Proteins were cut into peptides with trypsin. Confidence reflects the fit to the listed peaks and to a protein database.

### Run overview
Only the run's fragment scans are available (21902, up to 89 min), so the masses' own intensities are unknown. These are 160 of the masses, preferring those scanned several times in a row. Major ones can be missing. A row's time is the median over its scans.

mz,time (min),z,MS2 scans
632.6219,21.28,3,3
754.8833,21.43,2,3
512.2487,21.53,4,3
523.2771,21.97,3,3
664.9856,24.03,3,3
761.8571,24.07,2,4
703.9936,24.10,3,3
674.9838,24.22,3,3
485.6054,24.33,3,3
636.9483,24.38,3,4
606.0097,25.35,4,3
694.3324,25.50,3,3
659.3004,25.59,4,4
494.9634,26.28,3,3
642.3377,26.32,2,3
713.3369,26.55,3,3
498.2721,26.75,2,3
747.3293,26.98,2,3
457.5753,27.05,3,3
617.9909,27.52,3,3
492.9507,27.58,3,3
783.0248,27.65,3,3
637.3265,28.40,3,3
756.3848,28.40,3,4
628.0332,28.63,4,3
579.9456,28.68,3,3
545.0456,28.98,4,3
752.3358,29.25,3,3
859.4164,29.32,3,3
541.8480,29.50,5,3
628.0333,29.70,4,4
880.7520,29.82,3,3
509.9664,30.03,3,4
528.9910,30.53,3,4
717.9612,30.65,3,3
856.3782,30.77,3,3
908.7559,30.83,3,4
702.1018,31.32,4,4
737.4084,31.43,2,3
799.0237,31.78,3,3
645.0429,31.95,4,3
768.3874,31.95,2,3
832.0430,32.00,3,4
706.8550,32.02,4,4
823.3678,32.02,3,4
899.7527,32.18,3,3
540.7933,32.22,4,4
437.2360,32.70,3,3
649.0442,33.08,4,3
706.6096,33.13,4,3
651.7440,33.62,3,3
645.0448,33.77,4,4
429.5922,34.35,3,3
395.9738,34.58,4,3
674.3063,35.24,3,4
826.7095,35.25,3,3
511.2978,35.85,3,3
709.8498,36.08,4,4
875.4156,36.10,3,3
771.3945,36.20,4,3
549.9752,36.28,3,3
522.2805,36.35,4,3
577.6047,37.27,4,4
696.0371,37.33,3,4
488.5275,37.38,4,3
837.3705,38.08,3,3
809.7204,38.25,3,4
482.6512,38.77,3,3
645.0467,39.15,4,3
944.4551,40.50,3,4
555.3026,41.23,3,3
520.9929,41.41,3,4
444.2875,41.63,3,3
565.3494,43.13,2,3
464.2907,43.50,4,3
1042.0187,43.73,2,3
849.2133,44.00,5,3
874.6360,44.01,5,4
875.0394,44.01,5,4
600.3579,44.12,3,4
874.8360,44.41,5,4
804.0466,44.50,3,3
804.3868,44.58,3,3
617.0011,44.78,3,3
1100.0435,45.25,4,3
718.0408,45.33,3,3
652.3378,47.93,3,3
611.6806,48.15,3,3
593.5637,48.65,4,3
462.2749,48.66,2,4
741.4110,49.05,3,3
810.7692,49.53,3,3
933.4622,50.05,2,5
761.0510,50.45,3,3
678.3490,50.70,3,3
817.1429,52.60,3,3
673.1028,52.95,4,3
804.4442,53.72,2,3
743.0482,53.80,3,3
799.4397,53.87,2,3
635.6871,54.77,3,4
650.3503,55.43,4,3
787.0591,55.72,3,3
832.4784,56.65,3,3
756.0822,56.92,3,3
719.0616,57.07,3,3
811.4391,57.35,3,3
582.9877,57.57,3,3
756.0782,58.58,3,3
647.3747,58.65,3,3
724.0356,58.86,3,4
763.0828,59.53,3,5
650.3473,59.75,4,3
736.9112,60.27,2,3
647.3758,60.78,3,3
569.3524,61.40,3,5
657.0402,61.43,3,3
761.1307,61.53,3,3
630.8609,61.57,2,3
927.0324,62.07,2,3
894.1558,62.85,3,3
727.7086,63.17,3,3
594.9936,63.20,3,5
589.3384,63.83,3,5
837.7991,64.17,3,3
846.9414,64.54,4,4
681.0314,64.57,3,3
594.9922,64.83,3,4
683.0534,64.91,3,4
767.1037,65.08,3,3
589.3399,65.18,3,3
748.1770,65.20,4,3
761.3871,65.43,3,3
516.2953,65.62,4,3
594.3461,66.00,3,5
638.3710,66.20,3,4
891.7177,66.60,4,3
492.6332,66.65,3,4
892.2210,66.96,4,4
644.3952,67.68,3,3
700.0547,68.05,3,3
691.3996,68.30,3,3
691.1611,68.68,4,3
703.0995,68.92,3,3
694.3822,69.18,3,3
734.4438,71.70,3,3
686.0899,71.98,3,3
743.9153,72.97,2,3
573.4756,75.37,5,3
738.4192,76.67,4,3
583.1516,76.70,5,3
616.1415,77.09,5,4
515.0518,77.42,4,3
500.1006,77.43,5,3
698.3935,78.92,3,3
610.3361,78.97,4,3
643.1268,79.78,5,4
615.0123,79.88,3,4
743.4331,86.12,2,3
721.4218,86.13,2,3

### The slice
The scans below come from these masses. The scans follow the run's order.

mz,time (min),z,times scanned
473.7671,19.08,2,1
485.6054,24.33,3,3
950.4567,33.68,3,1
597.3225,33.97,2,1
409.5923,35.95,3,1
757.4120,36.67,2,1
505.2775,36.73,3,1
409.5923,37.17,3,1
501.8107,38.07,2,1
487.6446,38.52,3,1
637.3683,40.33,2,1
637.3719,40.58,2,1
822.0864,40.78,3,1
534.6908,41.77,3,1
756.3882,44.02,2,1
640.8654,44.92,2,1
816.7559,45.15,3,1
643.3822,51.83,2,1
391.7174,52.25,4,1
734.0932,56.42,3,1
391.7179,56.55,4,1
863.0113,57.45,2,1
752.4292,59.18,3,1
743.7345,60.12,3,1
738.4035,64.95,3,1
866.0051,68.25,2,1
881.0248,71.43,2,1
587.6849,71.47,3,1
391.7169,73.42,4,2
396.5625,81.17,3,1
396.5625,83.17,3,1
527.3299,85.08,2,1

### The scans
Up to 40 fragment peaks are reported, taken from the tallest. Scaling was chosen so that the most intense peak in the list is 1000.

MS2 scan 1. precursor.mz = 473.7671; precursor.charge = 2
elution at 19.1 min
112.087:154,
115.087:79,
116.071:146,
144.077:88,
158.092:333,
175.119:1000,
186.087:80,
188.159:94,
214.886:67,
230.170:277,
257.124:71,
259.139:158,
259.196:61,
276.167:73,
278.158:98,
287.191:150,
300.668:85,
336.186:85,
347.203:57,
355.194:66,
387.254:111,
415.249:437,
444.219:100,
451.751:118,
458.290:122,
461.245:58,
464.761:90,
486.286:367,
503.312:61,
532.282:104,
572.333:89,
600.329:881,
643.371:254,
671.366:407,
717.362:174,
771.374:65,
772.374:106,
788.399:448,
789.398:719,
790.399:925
Best hit: [TMT6plex]-GQANATR
ID confidence: confident, 99%
Also possible: none found
Identified fragments: imm(R-NH3) (112.087), y1-NH3 (158.092), y1 (175.119), internal-AN (186.087), tag ion (230.170), internal-ANA (257.124), y2-NH3 (259.139), a1 (259.196), y2 (276.167), b1 (287.191), y3 (347.203), a2 (387.254), b2 (415.249), y4-NH3 (444.219), a3 (458.290), y4 (461.245), precursor-H2O++ (464.761), b3 (486.286), y5 (532.282), a4 (572.333), b4 (600.329), a5 (643.371), b5 (671.366)

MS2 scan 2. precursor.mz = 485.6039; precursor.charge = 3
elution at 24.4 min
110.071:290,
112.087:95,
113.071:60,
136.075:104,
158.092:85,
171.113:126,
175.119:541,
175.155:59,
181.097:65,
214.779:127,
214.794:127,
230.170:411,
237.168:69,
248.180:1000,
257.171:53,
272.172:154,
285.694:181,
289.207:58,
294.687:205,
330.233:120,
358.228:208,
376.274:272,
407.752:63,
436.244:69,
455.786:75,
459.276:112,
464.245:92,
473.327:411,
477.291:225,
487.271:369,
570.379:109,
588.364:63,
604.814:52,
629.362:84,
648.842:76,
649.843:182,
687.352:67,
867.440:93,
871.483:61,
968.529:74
Best hit: [TMT6plex]-QEPTQEHK[TMT6plex]
ID confidence: confident, 98%
Also possible: none found
Identified fragments: imm(H) (110.071), tag ion (230.170), y2++ (257.171), a1 (330.233), b1 (358.228), y1 (376.274), y5++ (436.244), a2 (459.276), b2 (487.271), y5 (871.483), y6 (968.529)

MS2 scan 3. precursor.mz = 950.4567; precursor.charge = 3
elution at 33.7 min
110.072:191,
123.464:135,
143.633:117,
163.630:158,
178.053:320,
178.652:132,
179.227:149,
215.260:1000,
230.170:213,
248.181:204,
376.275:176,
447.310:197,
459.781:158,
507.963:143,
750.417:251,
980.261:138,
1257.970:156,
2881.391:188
Best hit: unknown

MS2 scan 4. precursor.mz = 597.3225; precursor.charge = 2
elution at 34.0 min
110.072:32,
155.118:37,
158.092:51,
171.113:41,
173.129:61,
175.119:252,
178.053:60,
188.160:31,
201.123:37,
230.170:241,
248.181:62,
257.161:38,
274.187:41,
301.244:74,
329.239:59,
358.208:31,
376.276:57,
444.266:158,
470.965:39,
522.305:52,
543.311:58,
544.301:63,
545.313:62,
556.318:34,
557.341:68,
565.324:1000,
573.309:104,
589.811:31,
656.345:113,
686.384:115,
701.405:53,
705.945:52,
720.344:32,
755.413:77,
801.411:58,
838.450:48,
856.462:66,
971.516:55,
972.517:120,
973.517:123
Best hit: [TMT6plex]-VDEM[Oxidation]VTVR
ID confidence: confident, 99%
Also possible: none found
Identified fragments: y1-NH3 (158.092), y1 (175.119), tag ion (230.170), y2-NH3 (257.161), y2 (274.187), a1 (301.244), b1 (329.239), y3-NH3 (358.208), b2 (444.266), a3 (545.313), y5-CH4SO (557.341), precursor-CH4SO++ (565.324), b3 (573.309), b4-CH4SO (656.345), y6-CH4SO (686.384), b4 (720.344), b5-CH4SO (755.413), y7-CH4SO (801.411), b6-CH4SO (856.462)

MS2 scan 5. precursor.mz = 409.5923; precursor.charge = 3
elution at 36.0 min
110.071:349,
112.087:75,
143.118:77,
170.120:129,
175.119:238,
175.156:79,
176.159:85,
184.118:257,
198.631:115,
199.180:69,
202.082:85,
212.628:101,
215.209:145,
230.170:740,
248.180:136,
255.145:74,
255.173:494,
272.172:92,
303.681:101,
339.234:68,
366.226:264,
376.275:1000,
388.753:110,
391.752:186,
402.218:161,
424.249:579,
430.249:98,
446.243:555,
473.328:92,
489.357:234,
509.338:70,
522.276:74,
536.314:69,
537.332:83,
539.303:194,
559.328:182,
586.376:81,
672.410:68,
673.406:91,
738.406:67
Best hit: [TMT6plex]-HGISNLK[TMT6plex]
ID confidence: confident, 98%
Also possible: none found
Identified fragments: imm(H) (110.071), b1++ (184.118), b2++ (212.628), tag ion (230.170), b4-H2O++ (303.681), a1 (339.234), y1 (376.275), b2 (424.249), y2 (489.357), a3 (509.338), b3 (537.332), y3-NH3 (586.376), y4-NH3 (673.406), b5 (738.406)

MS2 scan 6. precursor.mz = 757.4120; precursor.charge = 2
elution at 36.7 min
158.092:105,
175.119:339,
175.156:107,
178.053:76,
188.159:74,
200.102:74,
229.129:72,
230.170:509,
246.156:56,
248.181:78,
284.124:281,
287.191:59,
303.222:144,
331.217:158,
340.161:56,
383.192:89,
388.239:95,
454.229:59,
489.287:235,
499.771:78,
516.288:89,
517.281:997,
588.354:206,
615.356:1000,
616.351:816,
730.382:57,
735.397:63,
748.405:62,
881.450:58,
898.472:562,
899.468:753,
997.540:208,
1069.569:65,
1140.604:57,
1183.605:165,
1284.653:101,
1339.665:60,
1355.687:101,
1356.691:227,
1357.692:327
Best hit: [TMT6plex]-TGEVPADVAAQAR
ID confidence: confident, 99%
Also possible: none found
Identified fragments: y1-NH3 (158.092), y1 (175.119), internal-AQ (200.102), y2-NH3 (229.129), tag ion (230.170), y2 (246.156), internal-PAD (284.124), a1 (303.222), b1 (331.217), internal-GEVP (383.192), b2 (388.239), internal-PADVA (454.229), a3 (489.287), y5 (516.288), b3 (517.281), a4 (588.354), y6 (615.356), b4 (616.351), y7 (730.382), precursor-H2O++ (748.405), b7-H2O (881.450), y9 (898.472), b7 (899.468), y10 (997.540), b9 (1069.569), b10 (1140.604), y12 (1183.605)

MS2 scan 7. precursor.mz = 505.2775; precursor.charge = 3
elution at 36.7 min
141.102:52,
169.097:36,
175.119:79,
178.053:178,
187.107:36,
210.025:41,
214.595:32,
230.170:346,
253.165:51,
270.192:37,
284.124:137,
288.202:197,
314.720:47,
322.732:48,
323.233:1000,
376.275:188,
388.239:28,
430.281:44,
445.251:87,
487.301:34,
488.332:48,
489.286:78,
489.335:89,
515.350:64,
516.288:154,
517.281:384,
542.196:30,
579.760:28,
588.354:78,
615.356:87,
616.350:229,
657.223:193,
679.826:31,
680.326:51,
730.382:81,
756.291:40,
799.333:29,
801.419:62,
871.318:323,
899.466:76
The same neutral mass as scan 6, in a different charge state and at about the same time. Shared peaks include that scan's b2, b3, b4, b7, y1, y5, y6 and y7.
Best hit: [TMT6plex]-TGEVPADVAAQAR
ID confidence: confident, 99%
Also possible: none found
Identified fragments: y1 (175.119), tag ion (230.170), internal-PAD (284.124), b2 (388.239), y4 (445.251), a3 (489.286), y5 (516.288), b3 (517.281), a4 (588.354), y6 (615.356), b4 (616.350), y7 (730.382), y8 (801.419), b7 (899.466)

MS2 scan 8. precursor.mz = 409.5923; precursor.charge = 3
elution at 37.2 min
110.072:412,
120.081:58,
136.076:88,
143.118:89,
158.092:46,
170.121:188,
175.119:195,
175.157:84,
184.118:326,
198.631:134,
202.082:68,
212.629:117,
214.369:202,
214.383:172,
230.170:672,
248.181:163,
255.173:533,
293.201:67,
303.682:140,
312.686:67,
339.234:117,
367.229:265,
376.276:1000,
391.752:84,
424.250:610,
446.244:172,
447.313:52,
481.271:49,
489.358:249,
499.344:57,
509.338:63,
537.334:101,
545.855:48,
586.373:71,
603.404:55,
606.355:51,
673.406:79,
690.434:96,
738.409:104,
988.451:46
The same precursor as scan 5. Shared peaks include that scan's b1++, b2, b2++, b3, b5, y1 and y2.
Best hit: [TMT6plex]-HGISNLK[TMT6plex]
ID confidence: confident, 99%
Also possible: none found
Identified fragments: imm(H) (110.072), b1++ (184.118), internal-SN (202.082), b2++ (212.629), tag ion (230.170), b4-H2O++ (303.682), b4++ (312.686), a1 (339.234), b1 (367.229), y1 (376.276), b2 (424.250), y2 (489.358), a3 (509.338), b3 (537.334), y3-NH3 (586.373), y3 (603.404), b4-H2O (606.355), y4-NH3 (673.406), y4 (690.434), b5 (738.409)

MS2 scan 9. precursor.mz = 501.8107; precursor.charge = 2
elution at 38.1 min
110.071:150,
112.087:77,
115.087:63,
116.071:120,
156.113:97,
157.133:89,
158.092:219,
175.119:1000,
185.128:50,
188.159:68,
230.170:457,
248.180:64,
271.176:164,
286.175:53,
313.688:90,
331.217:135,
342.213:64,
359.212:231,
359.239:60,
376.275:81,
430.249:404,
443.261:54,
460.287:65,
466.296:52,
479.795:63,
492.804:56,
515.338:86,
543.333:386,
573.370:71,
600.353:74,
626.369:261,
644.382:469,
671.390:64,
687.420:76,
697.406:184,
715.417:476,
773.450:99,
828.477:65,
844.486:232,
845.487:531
Best hit: [TMT6plex]-EAITAIR
ID confidence: confident, 99%
Also possible: none found
Identified fragments: imm(R-NH3) (112.087), internal-AI-CO (157.133), y1-NH3 (158.092), y1 (175.119), internal-AI (185.128), tag ion (230.170), y2-NH3 (271.176), internal-AIT (286.175), a1 (331.217), y3-NH3 (342.213), b1 (359.212), y3 (359.239), b2 (430.249), y4-NH3 (443.261), y4 (460.287), precursor-H2O++ (492.804), a3 (515.338), b3 (543.333), y5 (573.370), b4-H2O (626.369), b4 (644.382), a5 (687.420), b5-H2O (697.406), b5 (715.417)

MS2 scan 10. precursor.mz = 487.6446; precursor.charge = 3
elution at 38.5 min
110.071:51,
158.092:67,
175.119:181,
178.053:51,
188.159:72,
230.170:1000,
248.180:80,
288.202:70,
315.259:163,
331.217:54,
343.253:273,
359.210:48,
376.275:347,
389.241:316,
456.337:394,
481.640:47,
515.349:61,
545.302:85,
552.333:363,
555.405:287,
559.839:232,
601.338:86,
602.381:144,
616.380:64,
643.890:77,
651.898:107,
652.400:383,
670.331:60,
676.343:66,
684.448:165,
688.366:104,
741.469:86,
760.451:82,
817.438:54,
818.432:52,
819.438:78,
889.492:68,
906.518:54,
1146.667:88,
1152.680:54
Best hit: [TMT6plex]-ILVEGTSRK[TMT6plex]
ID confidence: confident, 99%
Also possible: none found
Identified fragments: tag ion (230.170), a1 (315.259), b1 (343.253), y1 (376.275), y5++ (389.241), b2 (456.337), precursor-H2O+++ (481.640), y2-NH3 (515.349), b3 (555.405), y8++ (559.839), y3-NH3 (602.381), b4 (684.448), b5 (741.469), y5-NH3 (760.451), y6-NH3 (889.492), y6 (906.518)

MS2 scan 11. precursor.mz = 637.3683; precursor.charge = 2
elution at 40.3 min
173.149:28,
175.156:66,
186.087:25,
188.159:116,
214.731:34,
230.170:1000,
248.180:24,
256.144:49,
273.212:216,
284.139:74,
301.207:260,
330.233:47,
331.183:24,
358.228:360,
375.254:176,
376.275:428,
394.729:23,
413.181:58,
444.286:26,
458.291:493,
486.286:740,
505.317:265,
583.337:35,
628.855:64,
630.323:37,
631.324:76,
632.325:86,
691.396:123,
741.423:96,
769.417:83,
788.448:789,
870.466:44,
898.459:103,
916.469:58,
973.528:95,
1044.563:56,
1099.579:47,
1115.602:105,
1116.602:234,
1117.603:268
Best hit: [TMT6plex]-AGQPWEK[TMT6plex]
ID confidence: confident, 99%
Also possible: none found
Identified fragments: internal-GQ (186.087), tag ion (230.170), internal-PW-CO (256.144), a1 (273.212), internal-PW (284.139), b1 (301.207), a2 (330.233), b2 (358.228), y1 (376.275), y4++ (394.729), internal-PWE (413.181), a3 (458.291), b3 (486.286), y2 (505.317), b4 (583.337), precursor-NH3++ (628.855), y3 (691.396), a5 (741.423), b5 (769.417), y4 (788.448), a6 (870.466), b6 (898.459), y6 (973.528)

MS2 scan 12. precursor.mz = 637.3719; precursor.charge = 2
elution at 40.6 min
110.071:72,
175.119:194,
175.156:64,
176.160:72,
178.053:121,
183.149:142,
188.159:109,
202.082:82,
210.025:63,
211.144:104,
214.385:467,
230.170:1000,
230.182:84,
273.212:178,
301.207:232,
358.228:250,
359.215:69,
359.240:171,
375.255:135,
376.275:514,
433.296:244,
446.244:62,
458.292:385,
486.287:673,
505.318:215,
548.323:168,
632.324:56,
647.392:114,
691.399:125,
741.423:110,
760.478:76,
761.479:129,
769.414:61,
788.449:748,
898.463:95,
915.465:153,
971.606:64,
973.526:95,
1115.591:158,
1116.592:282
Same precursor as scan 11 and at about the same time. The peaks in common include scan 11's b3, b5, b6, y1, y2, y3, y4 and y6.
Best hit: [TMT6plex]-AGQPWEK[TMT6plex]
ID confidence: confident, 99%
Also possible: none found
Identified fragments: tag ion (230.170), a1 (273.212), b1 (301.207), b2 (358.228), y1 (376.275), a3 (458.292), b3 (486.287), y2 (505.318), y3 (691.399), a5 (741.423), b5 (769.414), y4 (788.449), b6 (898.463), y6 (973.526)

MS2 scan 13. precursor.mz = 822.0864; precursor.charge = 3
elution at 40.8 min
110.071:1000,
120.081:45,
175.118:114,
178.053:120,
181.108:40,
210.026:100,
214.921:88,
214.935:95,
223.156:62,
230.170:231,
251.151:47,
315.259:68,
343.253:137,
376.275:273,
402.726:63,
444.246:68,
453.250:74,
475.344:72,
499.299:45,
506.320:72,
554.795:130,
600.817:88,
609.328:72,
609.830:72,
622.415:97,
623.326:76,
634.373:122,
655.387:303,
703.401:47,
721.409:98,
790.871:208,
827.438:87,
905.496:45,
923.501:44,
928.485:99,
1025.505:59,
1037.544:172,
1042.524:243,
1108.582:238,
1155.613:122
Best hit: [TMT6plex]-IYQSTTNAHINTGDGVGM[Oxidation]AIR
ID confidence: fairly confident, 90%
Also possible: none found
Identified fragments: imm(H) (110.071), y1 (175.118), internal-HI-CO (223.156), tag ion (230.170), internal-HI (251.151), a1 (315.259), b1 (343.253), y5-CH4SO (499.299), b2 (506.320), b9++ (623.326), b3 (634.373), y7-CH4SO (655.387), b4-H2O (703.401), b4 (721.409), y9-CH4SO (827.438), b6-H2O (905.496), b6 (923.501), y10-CH4SO (928.485), b7 (1037.544), y11-CH4SO (1042.524), b8 (1108.582), y12-CH4SO (1155.613)

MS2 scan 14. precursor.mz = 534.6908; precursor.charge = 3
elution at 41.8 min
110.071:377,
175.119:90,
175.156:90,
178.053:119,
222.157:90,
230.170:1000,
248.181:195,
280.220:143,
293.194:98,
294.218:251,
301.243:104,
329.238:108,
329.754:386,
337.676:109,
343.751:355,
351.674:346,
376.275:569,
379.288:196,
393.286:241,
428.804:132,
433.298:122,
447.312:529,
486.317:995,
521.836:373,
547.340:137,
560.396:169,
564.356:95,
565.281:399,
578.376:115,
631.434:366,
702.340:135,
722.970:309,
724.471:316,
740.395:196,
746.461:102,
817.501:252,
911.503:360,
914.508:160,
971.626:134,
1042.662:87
Best hit: [TMT6plex]-K[TMT6plex]VVADAIAK[TMT6plex]
ID confidence: confident, 99%
Also possible: none found
Identified fragments: tag ion (230.170), b1++ (294.218), b2++ (343.751), y1 (376.275), b3++ (393.286), b4++ (428.804), y2 (447.312), b5++ (486.317), b6++ (521.836), y3 (560.396), b7++ (578.376), y4 (631.434), y5 (746.461), y6 (817.501), b5 (971.626), b6 (1042.662)

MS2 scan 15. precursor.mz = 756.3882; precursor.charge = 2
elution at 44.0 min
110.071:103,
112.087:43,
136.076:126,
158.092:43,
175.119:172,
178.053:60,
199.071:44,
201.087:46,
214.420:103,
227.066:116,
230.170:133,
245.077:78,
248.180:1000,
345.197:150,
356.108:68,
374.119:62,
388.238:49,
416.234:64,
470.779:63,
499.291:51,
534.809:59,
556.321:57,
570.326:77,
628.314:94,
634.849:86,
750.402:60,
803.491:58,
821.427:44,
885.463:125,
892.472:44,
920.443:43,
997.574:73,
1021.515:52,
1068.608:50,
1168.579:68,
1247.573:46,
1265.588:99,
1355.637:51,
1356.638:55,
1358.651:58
Best hit: [TMT6plex]-DAPDYQYLAAR
ID confidence: fairly confident, 90%
Also possible: none found
Identified fragments: imm(R-NH3) (112.087), imm(Y) (136.076), y1-NH3 (158.092), y1 (175.119), tag ion (230.170), b1 (345.197), a2 (388.238), b2 (416.234), b4 (628.314)

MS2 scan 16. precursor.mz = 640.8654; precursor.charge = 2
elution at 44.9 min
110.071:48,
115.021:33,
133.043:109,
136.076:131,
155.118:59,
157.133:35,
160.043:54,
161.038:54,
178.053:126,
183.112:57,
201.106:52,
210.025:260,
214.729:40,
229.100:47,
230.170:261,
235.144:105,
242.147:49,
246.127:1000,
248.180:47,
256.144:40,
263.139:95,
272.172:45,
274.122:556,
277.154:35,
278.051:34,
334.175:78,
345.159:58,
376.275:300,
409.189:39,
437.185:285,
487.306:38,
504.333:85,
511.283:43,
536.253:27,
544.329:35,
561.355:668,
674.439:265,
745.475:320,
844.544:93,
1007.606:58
Best hit: C[Carbamidomethyl]IYVAIGQK[TMT6plex]
ID confidence: confident, 99%
Also possible: none found
Identified fragments: a1 (133.043), imm(Y) (136.076), tag ion (230.170), internal-YV-CO (235.144), internal-AIG (242.147), a2 (246.127), internal-YV (263.139), b2 (274.122), internal-IY (277.154), internal-YVA (334.175), y1 (376.275), a3 (409.189), b3 (437.185), y2-NH3 (487.306), y2 (504.333), b4 (536.253), y3-NH3 (544.329), y3 (561.355), y4 (674.439), y5 (745.475), y6 (844.544), y7 (1007.606)

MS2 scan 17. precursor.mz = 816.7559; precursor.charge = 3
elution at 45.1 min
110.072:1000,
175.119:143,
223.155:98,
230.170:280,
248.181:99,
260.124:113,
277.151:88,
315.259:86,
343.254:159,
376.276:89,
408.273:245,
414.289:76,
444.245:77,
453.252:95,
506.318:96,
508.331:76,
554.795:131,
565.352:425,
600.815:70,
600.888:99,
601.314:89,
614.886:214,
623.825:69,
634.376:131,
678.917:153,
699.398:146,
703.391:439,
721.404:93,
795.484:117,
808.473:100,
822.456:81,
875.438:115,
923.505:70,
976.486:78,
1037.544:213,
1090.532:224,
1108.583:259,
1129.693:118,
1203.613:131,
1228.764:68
Relative to scan 13, this peptide measures about 15.99 Da lighter. The peaks in common include scan 13's b1, b2, b3, b4, b6, b7, b8 and y1.
Best hit: [TMT6plex]-IYQSTTNAHINTGDGVGMAIR
ID confidence: confident, 99%
Also possible: none found
Identified fragments: imm(H) (110.072), y1 (175.119), tag ion (230.170), a1 (315.259), b1 (343.254), b2 (506.318), b3 (634.376), y7 (703.391), b4 (721.404), b5 (822.456), y9 (875.438), b6 (923.505), y10 (976.486), b7 (1037.544), y11 (1090.532), b8 (1108.583), y12 (1203.613)

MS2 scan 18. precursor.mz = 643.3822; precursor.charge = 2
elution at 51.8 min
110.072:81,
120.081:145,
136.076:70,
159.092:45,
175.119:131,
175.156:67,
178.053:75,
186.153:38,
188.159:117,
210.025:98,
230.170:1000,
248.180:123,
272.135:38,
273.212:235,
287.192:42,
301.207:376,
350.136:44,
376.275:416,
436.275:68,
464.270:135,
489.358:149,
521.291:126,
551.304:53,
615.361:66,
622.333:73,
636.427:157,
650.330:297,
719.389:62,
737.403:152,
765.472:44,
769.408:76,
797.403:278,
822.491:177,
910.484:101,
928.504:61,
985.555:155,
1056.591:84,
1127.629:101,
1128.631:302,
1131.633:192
Best hit: [TMT6plex]-AYGEFLK[TMT6plex]
ID confidence: confident, 99%
Also possible: none found
Identified fragments: imm(F) (120.081), imm(Y) (136.076), tag ion (230.170), a1 (273.212), b1 (301.207), internal-YGE (350.136), y1 (376.275), a2 (436.275), b2 (464.270), y2 (489.358), b3 (521.291), y3 (636.427), b4 (650.330), y4 (765.472), a5 (769.408), b5 (797.403), y5 (822.491), b6 (910.484), y6 (985.555)

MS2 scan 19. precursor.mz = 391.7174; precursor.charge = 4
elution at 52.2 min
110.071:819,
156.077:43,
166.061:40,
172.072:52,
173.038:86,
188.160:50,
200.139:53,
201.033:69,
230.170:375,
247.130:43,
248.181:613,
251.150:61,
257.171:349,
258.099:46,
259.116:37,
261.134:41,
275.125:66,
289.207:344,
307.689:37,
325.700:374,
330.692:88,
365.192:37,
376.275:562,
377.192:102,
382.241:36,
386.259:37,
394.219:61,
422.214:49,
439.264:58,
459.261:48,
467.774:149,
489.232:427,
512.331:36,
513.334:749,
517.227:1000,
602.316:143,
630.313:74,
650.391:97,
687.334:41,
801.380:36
Best hit: [TMT6plex]-MSQATRM[Oxidation]HK[TMT6plex]
ID confidence: tentative, 60%
Also possible: none found
Identified fragments: imm(H) (110.071), tag ion (230.170), y2++ (257.171), y3++ (330.692), y1 (376.275), y5++ (459.261), y2 (513.334), b4-NH3 (630.313)

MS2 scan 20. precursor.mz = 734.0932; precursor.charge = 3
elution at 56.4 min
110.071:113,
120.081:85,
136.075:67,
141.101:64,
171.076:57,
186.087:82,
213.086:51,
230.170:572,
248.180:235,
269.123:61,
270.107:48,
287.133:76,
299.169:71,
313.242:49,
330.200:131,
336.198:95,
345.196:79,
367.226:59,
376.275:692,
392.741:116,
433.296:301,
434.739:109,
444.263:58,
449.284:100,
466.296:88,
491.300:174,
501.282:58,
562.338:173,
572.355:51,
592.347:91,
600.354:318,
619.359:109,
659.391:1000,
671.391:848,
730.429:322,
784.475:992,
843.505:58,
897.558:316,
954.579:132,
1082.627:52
Best hit: [TMT6plex]-DVGVAIIGQTSSLAPADK[TMT6plex]
ID confidence: confident, 99%
Also possible: none found
Identified fragments: internal-GQ (186.087), tag ion (230.170), internal-GQT-H2O (269.123), internal-GQT (287.133), internal-IGQ (299.169), y4++ (330.200), b1 (345.196), y1 (376.275), b2 (444.263), y2 (491.300), b3 (501.282), y3 (562.338), a4 (572.355), b4 (600.354), y17+++ (619.359), y4 (659.391), b5 (671.391), y5 (730.429), b6 (784.475), y6 (843.505), b7 (897.558), b8 (954.579)

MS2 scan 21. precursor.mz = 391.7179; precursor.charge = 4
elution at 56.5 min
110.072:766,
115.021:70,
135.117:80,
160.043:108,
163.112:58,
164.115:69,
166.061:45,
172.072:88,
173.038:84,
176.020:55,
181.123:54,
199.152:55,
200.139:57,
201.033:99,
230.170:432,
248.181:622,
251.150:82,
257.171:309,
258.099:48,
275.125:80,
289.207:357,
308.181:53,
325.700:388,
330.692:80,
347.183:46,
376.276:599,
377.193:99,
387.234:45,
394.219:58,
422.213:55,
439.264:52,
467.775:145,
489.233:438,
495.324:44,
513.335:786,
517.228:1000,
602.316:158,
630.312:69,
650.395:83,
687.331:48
Best hit: [TMT6plex]-MSQATRM[Oxidation]HK[TMT6plex]
ID confidence: tentative, 40%
Also possible: [TMT6plex]-M[Oxidation]SQATRMHK[TMT6plex] (doubtful, 20%)
Positional isomers that this scan does not fully resolve.
Identified fragments (first sequence): imm(H) (110.072), tag ion (230.170), y2++ (257.171), y3++ (330.692), y1 (376.276), y2-H2O (495.324), y2 (513.335), b4-NH3 (630.312)

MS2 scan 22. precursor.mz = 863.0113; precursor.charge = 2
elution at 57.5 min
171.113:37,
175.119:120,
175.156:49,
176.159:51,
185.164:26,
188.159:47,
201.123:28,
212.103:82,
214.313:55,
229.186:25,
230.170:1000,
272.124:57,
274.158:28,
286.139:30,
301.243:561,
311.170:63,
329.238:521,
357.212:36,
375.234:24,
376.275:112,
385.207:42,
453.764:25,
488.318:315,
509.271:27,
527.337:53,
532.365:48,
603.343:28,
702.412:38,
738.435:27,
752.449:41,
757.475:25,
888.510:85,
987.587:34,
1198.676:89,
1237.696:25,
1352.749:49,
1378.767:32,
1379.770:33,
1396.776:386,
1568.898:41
Best hit: [TMT6plex]-VPTPNVSVVDLTVR
ID confidence: confident, 99%
Also possible: none found
Identified fragments: y1 (175.119), internal-TV (201.123), internal-PN (212.103), tag ion (230.170), a1 (301.243), internal-PNV (311.170), b1 (329.238), y3 (375.234), y4 (488.318), internal-PTPNV (509.271), b3 (527.337), y5 (603.343), y6 (702.412), b5 (738.435), y8 (888.510), y9 (987.587), y11 (1198.676), b10 (1237.696), y13-H2O (1378.767), y13-H2O M+1 (1379.770), y13 (1396.776)

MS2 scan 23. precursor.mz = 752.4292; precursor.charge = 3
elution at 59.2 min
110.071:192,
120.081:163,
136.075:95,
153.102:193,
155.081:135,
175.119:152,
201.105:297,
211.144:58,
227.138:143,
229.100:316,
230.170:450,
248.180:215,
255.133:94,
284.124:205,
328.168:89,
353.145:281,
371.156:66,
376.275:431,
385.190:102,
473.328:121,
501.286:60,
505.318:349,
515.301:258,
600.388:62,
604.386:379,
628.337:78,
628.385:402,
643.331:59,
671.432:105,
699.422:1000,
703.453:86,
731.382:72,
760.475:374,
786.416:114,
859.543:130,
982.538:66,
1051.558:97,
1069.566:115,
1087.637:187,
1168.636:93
Best hit: [TMT6plex]-GVELAPGESVPMVGVVEK[TMT6plex]
ID confidence: confident, 99%
Also possible: none found
Identified fragments: internal-PG (155.081), internal-PM-CO (201.105), internal-PM (229.100), tag ion (230.170), internal-PGE (284.124), internal-VPM (328.168), internal-PGES (371.156), y1 (376.275), internal-PMVG (385.190), y2 (505.318), b3 (515.301), a4 (600.388), y3 (604.386), b4 (628.385), a5 (671.432), b5 (699.422), y4 (703.453), y5 (760.475), y6 (859.543), b8 (982.538), b9-H2O (1051.558), b9 (1069.566), y8 (1087.637), b10 (1168.636)

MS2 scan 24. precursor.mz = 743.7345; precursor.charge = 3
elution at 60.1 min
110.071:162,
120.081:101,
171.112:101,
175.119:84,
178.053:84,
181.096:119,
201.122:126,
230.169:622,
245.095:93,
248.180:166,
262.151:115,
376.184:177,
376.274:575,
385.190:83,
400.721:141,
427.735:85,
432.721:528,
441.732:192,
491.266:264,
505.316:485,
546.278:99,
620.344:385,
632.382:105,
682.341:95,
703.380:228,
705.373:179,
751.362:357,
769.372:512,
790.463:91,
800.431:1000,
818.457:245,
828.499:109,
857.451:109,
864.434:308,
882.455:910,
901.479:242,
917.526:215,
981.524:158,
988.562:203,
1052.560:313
Best hit: [TMT6plex]-M[Oxidation]FTGSIVAIVTPM[Oxidation]DEK[TMT6plex]
ID confidence: leaning, 65%
Also possible: [TMT6plex]-M[Oxidation]FTGSIVALVTPM[Oxidation]DEK[TMT6plex] (doubtful, 35%)
These differ only by I and L, which have the same mass.
Identified fragments (first sequence): imm(F) (120.081), internal-VA (171.112), internal-SI (201.122), tag ion (230.169), internal-PM[Oxidation] (245.095), y1 (376.274), y5-CH4SO++ (400.721), y5++ (432.721), y2 (505.316), y3 (620.344), b4 (682.341), y4-CH4SO (703.380), b5-CH4SO (705.373), b5-H2O (751.362), b5 (769.372), y5-CH4SO (800.431), b6-CH4SO (818.457), y5 (864.434), b6 (882.455), y6-CH4SO (901.479), b7-CH4SO (917.526), b7 (981.524), b8-CH4SO (988.562), b8 (1052.560)

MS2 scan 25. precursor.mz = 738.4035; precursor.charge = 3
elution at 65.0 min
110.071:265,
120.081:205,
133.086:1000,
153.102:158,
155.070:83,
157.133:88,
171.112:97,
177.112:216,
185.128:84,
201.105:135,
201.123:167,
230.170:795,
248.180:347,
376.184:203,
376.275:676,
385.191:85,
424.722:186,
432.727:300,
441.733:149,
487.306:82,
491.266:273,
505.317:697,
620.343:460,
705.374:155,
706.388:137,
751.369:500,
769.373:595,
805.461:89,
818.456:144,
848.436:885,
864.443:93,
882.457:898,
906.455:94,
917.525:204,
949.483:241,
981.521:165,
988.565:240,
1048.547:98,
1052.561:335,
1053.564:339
Best hit: [TMT6plex]-M[Oxidation]FTGSIVAIVTPMDEK[TMT6plex]
ID confidence: leaning, 65%
Also possible: [TMT6plex]-M[Oxidation]FTGSIVALVTPMDEK[TMT6plex] (doubtful, 35%)
These differ only by I and L, which have the same mass.
Identified fragments (first sequence): imm(F) (120.081), internal-AI-CO (157.133), internal-VA (171.112), internal-AI (185.128), internal-SI (201.123), tag ion (230.170), y1 (376.275), y5++ (424.722), y2-H2O (487.306), y2 (505.317), y3 (620.343), b5-CH4SO (705.374), b5-H2O (751.369), b5 (769.373), b6-CH4SO (818.456), y5 (848.436), b6-H2O (864.443), b6 (882.457), b7-CH4SO (917.525), y6 (949.483), b7 (981.521), b8-CH4SO (988.565), y7 (1048.547), b8 (1052.561), b8 M+1 (1053.564)

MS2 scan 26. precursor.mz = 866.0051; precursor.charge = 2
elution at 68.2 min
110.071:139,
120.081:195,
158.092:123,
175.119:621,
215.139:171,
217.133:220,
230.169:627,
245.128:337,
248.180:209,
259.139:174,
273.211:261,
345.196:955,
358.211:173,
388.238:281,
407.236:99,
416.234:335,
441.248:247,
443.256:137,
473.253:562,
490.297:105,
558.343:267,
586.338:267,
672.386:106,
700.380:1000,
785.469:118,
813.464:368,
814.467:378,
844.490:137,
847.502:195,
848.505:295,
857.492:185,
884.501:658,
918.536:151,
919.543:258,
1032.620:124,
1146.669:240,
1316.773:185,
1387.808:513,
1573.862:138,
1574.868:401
Best hit: [TMT6plex]-DAGLNIAPFITLTR
ID confidence: confident, 99%
Also possible: none found
Identified fragments: imm(F) (120.081), y1-NH3 (158.092), y1 (175.119), internal-IT (215.139), internal-PF-CO (217.133), tag ion (230.169), internal-PF (245.128), y2-NH3 (259.139), b1 (345.196), internal-PFI (358.211), a2 (388.238), b2 (416.234), b3 (473.253), y4 (490.297), a4 (558.343), b4 (586.338), a5 (672.386), b5 (700.380), a6 (785.469), b6 (813.464), b6 M+1 (814.467), y7 (847.502), precursor-NH3++ (857.492), b7 (884.501), y8 (918.536)

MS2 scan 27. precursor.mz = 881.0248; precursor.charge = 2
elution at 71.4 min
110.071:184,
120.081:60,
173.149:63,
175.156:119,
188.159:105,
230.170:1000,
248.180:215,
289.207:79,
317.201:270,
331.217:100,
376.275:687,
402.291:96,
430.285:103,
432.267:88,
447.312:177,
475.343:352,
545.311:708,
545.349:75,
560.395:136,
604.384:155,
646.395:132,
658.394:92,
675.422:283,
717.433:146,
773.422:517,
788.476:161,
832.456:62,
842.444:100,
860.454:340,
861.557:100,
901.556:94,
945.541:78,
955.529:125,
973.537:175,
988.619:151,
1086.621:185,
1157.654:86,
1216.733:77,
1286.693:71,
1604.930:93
Best hit: [TMT6plex]-SLDLDSIIAEVK[TMT6plex]
ID confidence: confident, 99%
Also possible: none found
Identified fragments: tag ion (230.170), a1 (289.207), b1 (317.201), y1 (376.275), a2 (402.291), b2 (430.285), y2 (475.343), b3 (545.311), y3 (604.384), b4 (658.394), y4 (675.422), b5 (773.422), a6 (832.456), b6-H2O (842.444), b6 (860.454), a7 (945.541), b7-H2O (955.529), b7 (973.537), y7 (988.619), b8 (1086.621), b9 (1157.654), y9 (1216.733), b10 (1286.693)
Probable co-eluting peptide: [TMT6plex]-TTLTAAITTVLAK[TMT6plex], charge 2, m/z 881.56; its peaks: b2 (432.267), y2 (447.312), b3 (545.349), y3 (560.395), b4 (646.395), b5 (717.433), y6 (861.557), b7 (901.556)

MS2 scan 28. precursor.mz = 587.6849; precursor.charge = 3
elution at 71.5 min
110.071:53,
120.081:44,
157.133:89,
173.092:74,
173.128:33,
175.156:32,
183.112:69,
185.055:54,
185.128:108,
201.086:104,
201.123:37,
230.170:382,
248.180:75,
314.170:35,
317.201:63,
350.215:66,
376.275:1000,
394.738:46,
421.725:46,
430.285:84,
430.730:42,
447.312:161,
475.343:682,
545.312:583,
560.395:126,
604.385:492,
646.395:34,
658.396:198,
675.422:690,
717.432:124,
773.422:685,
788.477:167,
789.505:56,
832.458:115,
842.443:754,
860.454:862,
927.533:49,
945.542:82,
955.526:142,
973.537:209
Same neutral mass as scan 27, in a different charge state and at about the same time. Shared peaks include that scan's b4, b5, b6, b7, y1, y2, y3 and y4.
Best hit: [TMT6plex]-SLDLDSIIAEVK[TMT6plex]
ID confidence: confident, 99%
Also possible: none found
Identified fragments: internal-IA-CO (157.133), internal-AE-CO (173.092), internal-SI-CO (173.128), internal-SI-H2O (183.112), internal-IA (185.128), internal-AE (201.086), internal-SI (201.123), tag ion (230.170), internal-IAE (314.170), b1 (317.201), y1 (376.275), b2 (430.285), y2 (475.343), b3 (545.312), y3 (604.385), b4 (658.396), y4 (675.422), b5 (773.422), a6 (832.458), b6-H2O (842.443), b6 (860.454), a7 (945.542), b7-H2O (955.526), b7 (973.537)

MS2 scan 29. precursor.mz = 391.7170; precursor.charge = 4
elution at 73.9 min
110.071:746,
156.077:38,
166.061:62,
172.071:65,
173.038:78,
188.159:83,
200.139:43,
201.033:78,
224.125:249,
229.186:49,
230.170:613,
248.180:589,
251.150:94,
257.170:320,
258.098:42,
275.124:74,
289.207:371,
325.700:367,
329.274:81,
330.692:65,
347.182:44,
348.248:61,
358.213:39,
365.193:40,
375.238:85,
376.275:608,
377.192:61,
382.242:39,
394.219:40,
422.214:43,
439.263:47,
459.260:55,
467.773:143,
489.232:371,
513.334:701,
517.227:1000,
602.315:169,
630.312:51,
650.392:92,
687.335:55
Best hit: [TMT6plex]-MSQATRM[Oxidation]HK[TMT6plex]
ID confidence: tentative, 45%
Also possible: [TMT6plex]-M[Oxidation]SQATRMHK[TMT6plex] (doubtful, 5%)
Positional isomers that this scan does not fully resolve.
Identified fragments (first sequence): imm(H) (110.071), tag ion (230.170), y2++ (257.170), y3++ (330.692), y1 (376.275), y5++ (459.260), y2 (513.334), y8++ (602.315), b4-NH3 (630.312)

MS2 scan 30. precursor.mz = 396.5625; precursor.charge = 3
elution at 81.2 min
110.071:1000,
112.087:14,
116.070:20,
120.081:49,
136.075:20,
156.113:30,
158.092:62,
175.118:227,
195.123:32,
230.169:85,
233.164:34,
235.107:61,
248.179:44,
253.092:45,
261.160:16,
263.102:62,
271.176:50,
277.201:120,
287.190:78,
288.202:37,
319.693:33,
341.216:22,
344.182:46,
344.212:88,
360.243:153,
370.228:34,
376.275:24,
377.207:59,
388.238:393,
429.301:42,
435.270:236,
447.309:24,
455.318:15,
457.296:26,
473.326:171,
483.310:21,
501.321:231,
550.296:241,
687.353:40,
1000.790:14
Best hit: [TMT6plex]-GTLHDFLR
ID confidence: confident, 99%
Also possible: none found
Identified fragments: imm(H) (110.071), imm(R-NH3) (112.087), imm(F) (120.081), y1-NH3 (158.092), y1 (175.118), tag ion (230.169), internal-FL-CO (233.164), internal-DF-CO (235.107), internal-HD (253.092), internal-FL (261.160), internal-DF (263.102), y2-NH3 (271.176), b1 (287.190), y2 (288.202), b4++ (319.693), y5++ (344.182), a2 (360.243), b2-H2O (370.228), b5++ (377.207), b2 (388.238), y3 (435.270), a3 (473.326), b3-H2O (483.310), b3 (501.321), y4 (550.296), y5 (687.353)

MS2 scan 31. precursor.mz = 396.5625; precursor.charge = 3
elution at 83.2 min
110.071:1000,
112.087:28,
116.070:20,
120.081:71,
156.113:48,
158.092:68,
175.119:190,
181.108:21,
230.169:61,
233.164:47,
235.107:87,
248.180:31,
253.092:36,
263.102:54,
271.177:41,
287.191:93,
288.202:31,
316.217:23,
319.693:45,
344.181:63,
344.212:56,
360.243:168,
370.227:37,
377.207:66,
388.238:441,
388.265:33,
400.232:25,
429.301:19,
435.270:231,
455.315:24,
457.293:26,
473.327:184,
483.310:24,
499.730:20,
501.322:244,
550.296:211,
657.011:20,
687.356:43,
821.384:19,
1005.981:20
Same precursor as scan 30, but 2 min later. The peaks in common include scan 30's b4++, b5++, y1, y2, y3, y4, y5 and y5++.
Best hit: [TMT6plex]-GTLHDFLR
ID confidence: confident, 99%
Also possible: none found
Identified fragments: imm(H) (110.071), imm(R-NH3) (112.087), imm(F) (120.081), y1-NH3 (158.092), y1 (175.119), tag ion (230.169), internal-DF-CO (235.107), internal-HD (253.092), internal-DF (263.102), y2-NH3 (271.177), b1 (287.191), y2 (288.202), b4++ (319.693), y5++ (344.181), a2 (360.243), b2-H2O (370.227), b5++ (377.207), b2 (388.238), y3 (435.270), a3 (473.327), b3-H2O (483.310), b3 (501.322), y4 (550.296), y5 (687.356)

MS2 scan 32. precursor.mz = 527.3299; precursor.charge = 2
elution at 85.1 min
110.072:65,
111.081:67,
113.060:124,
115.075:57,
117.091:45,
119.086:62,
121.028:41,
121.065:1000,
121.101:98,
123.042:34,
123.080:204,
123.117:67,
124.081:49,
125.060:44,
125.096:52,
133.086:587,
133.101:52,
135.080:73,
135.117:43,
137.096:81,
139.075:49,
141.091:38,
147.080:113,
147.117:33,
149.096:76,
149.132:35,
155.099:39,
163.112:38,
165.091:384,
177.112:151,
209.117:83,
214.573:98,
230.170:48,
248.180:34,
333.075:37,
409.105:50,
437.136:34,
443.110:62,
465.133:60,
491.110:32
Best hit: unknown

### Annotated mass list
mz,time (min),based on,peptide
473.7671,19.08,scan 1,[TMT6plex]-GQANATR
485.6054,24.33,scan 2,[TMT6plex]-QEPTQEHK[TMT6plex]
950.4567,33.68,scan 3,unlabelled
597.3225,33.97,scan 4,[TMT6plex]-VDEM[Oxidation]VTVR
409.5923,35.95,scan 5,[TMT6plex]-HGISNLK[TMT6plex]
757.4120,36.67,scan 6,[TMT6plex]-TGEVPADVAAQAR
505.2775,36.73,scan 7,[TMT6plex]-TGEVPADVAAQAR
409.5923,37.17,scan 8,[TMT6plex]-HGISNLK[TMT6plex]
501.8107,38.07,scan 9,[TMT6plex]-EAITAIR
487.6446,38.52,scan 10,[TMT6plex]-ILVEGTSRK[TMT6plex]
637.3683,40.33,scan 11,[TMT6plex]-AGQPWEK[TMT6plex]
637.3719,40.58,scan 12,[TMT6plex]-AGQPWEK[TMT6plex]
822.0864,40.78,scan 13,[TMT6plex]-IYQSTTNAHINTGDGVGM[Oxidation]AIR
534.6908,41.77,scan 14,[TMT6plex]-K[TMT6plex]VVADAIAK[TMT6plex]
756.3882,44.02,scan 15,[TMT6plex]-DAPDYQYLAAR
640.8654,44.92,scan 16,C[Carbamidomethyl]IYVAIGQK[TMT6plex]
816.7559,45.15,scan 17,[TMT6plex]-IYQSTTNAHINTGDGVGMAIR
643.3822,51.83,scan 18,[TMT6plex]-AYGEFLK[TMT6plex]
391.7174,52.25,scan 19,[TMT6plex]-MSQATRM[Oxidation]HK[TMT6plex] (uncertain)
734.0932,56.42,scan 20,[TMT6plex]-DVGVAIIGQTSSLAPADK[TMT6plex]
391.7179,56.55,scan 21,[TMT6plex]-MSQATRM[Oxidation]HK[TMT6plex] (only a guess)
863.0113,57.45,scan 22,[TMT6plex]-VPTPNVSVVDLTVR
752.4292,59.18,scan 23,[TMT6plex]-GVELAPGESVPMVGVVEK[TMT6plex]
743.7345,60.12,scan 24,[TMT6plex]-M[Oxidation]FTGSIVAIVTPM[Oxidation]DEK[TMT6plex] (I or L uncertain)
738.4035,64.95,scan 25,[TMT6plex]-M[Oxidation]FTGSIVAIVTPMDEK[TMT6plex] (I or L uncertain)
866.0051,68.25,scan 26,[TMT6plex]-DAGLNIAPFITLTR
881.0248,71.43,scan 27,[TMT6plex]-SLDLDSIIAEVK[TMT6plex]
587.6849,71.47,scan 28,[TMT6plex]-SLDLDSIIAEVK[TMT6plex]
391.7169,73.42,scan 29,[TMT6plex]-MSQATRM[Oxidation]HK[TMT6plex] (only a guess)
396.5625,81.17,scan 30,[TMT6plex]-GTLHDFLR
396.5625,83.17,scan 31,[TMT6plex]-GTLHDFLR
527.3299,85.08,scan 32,unlabelled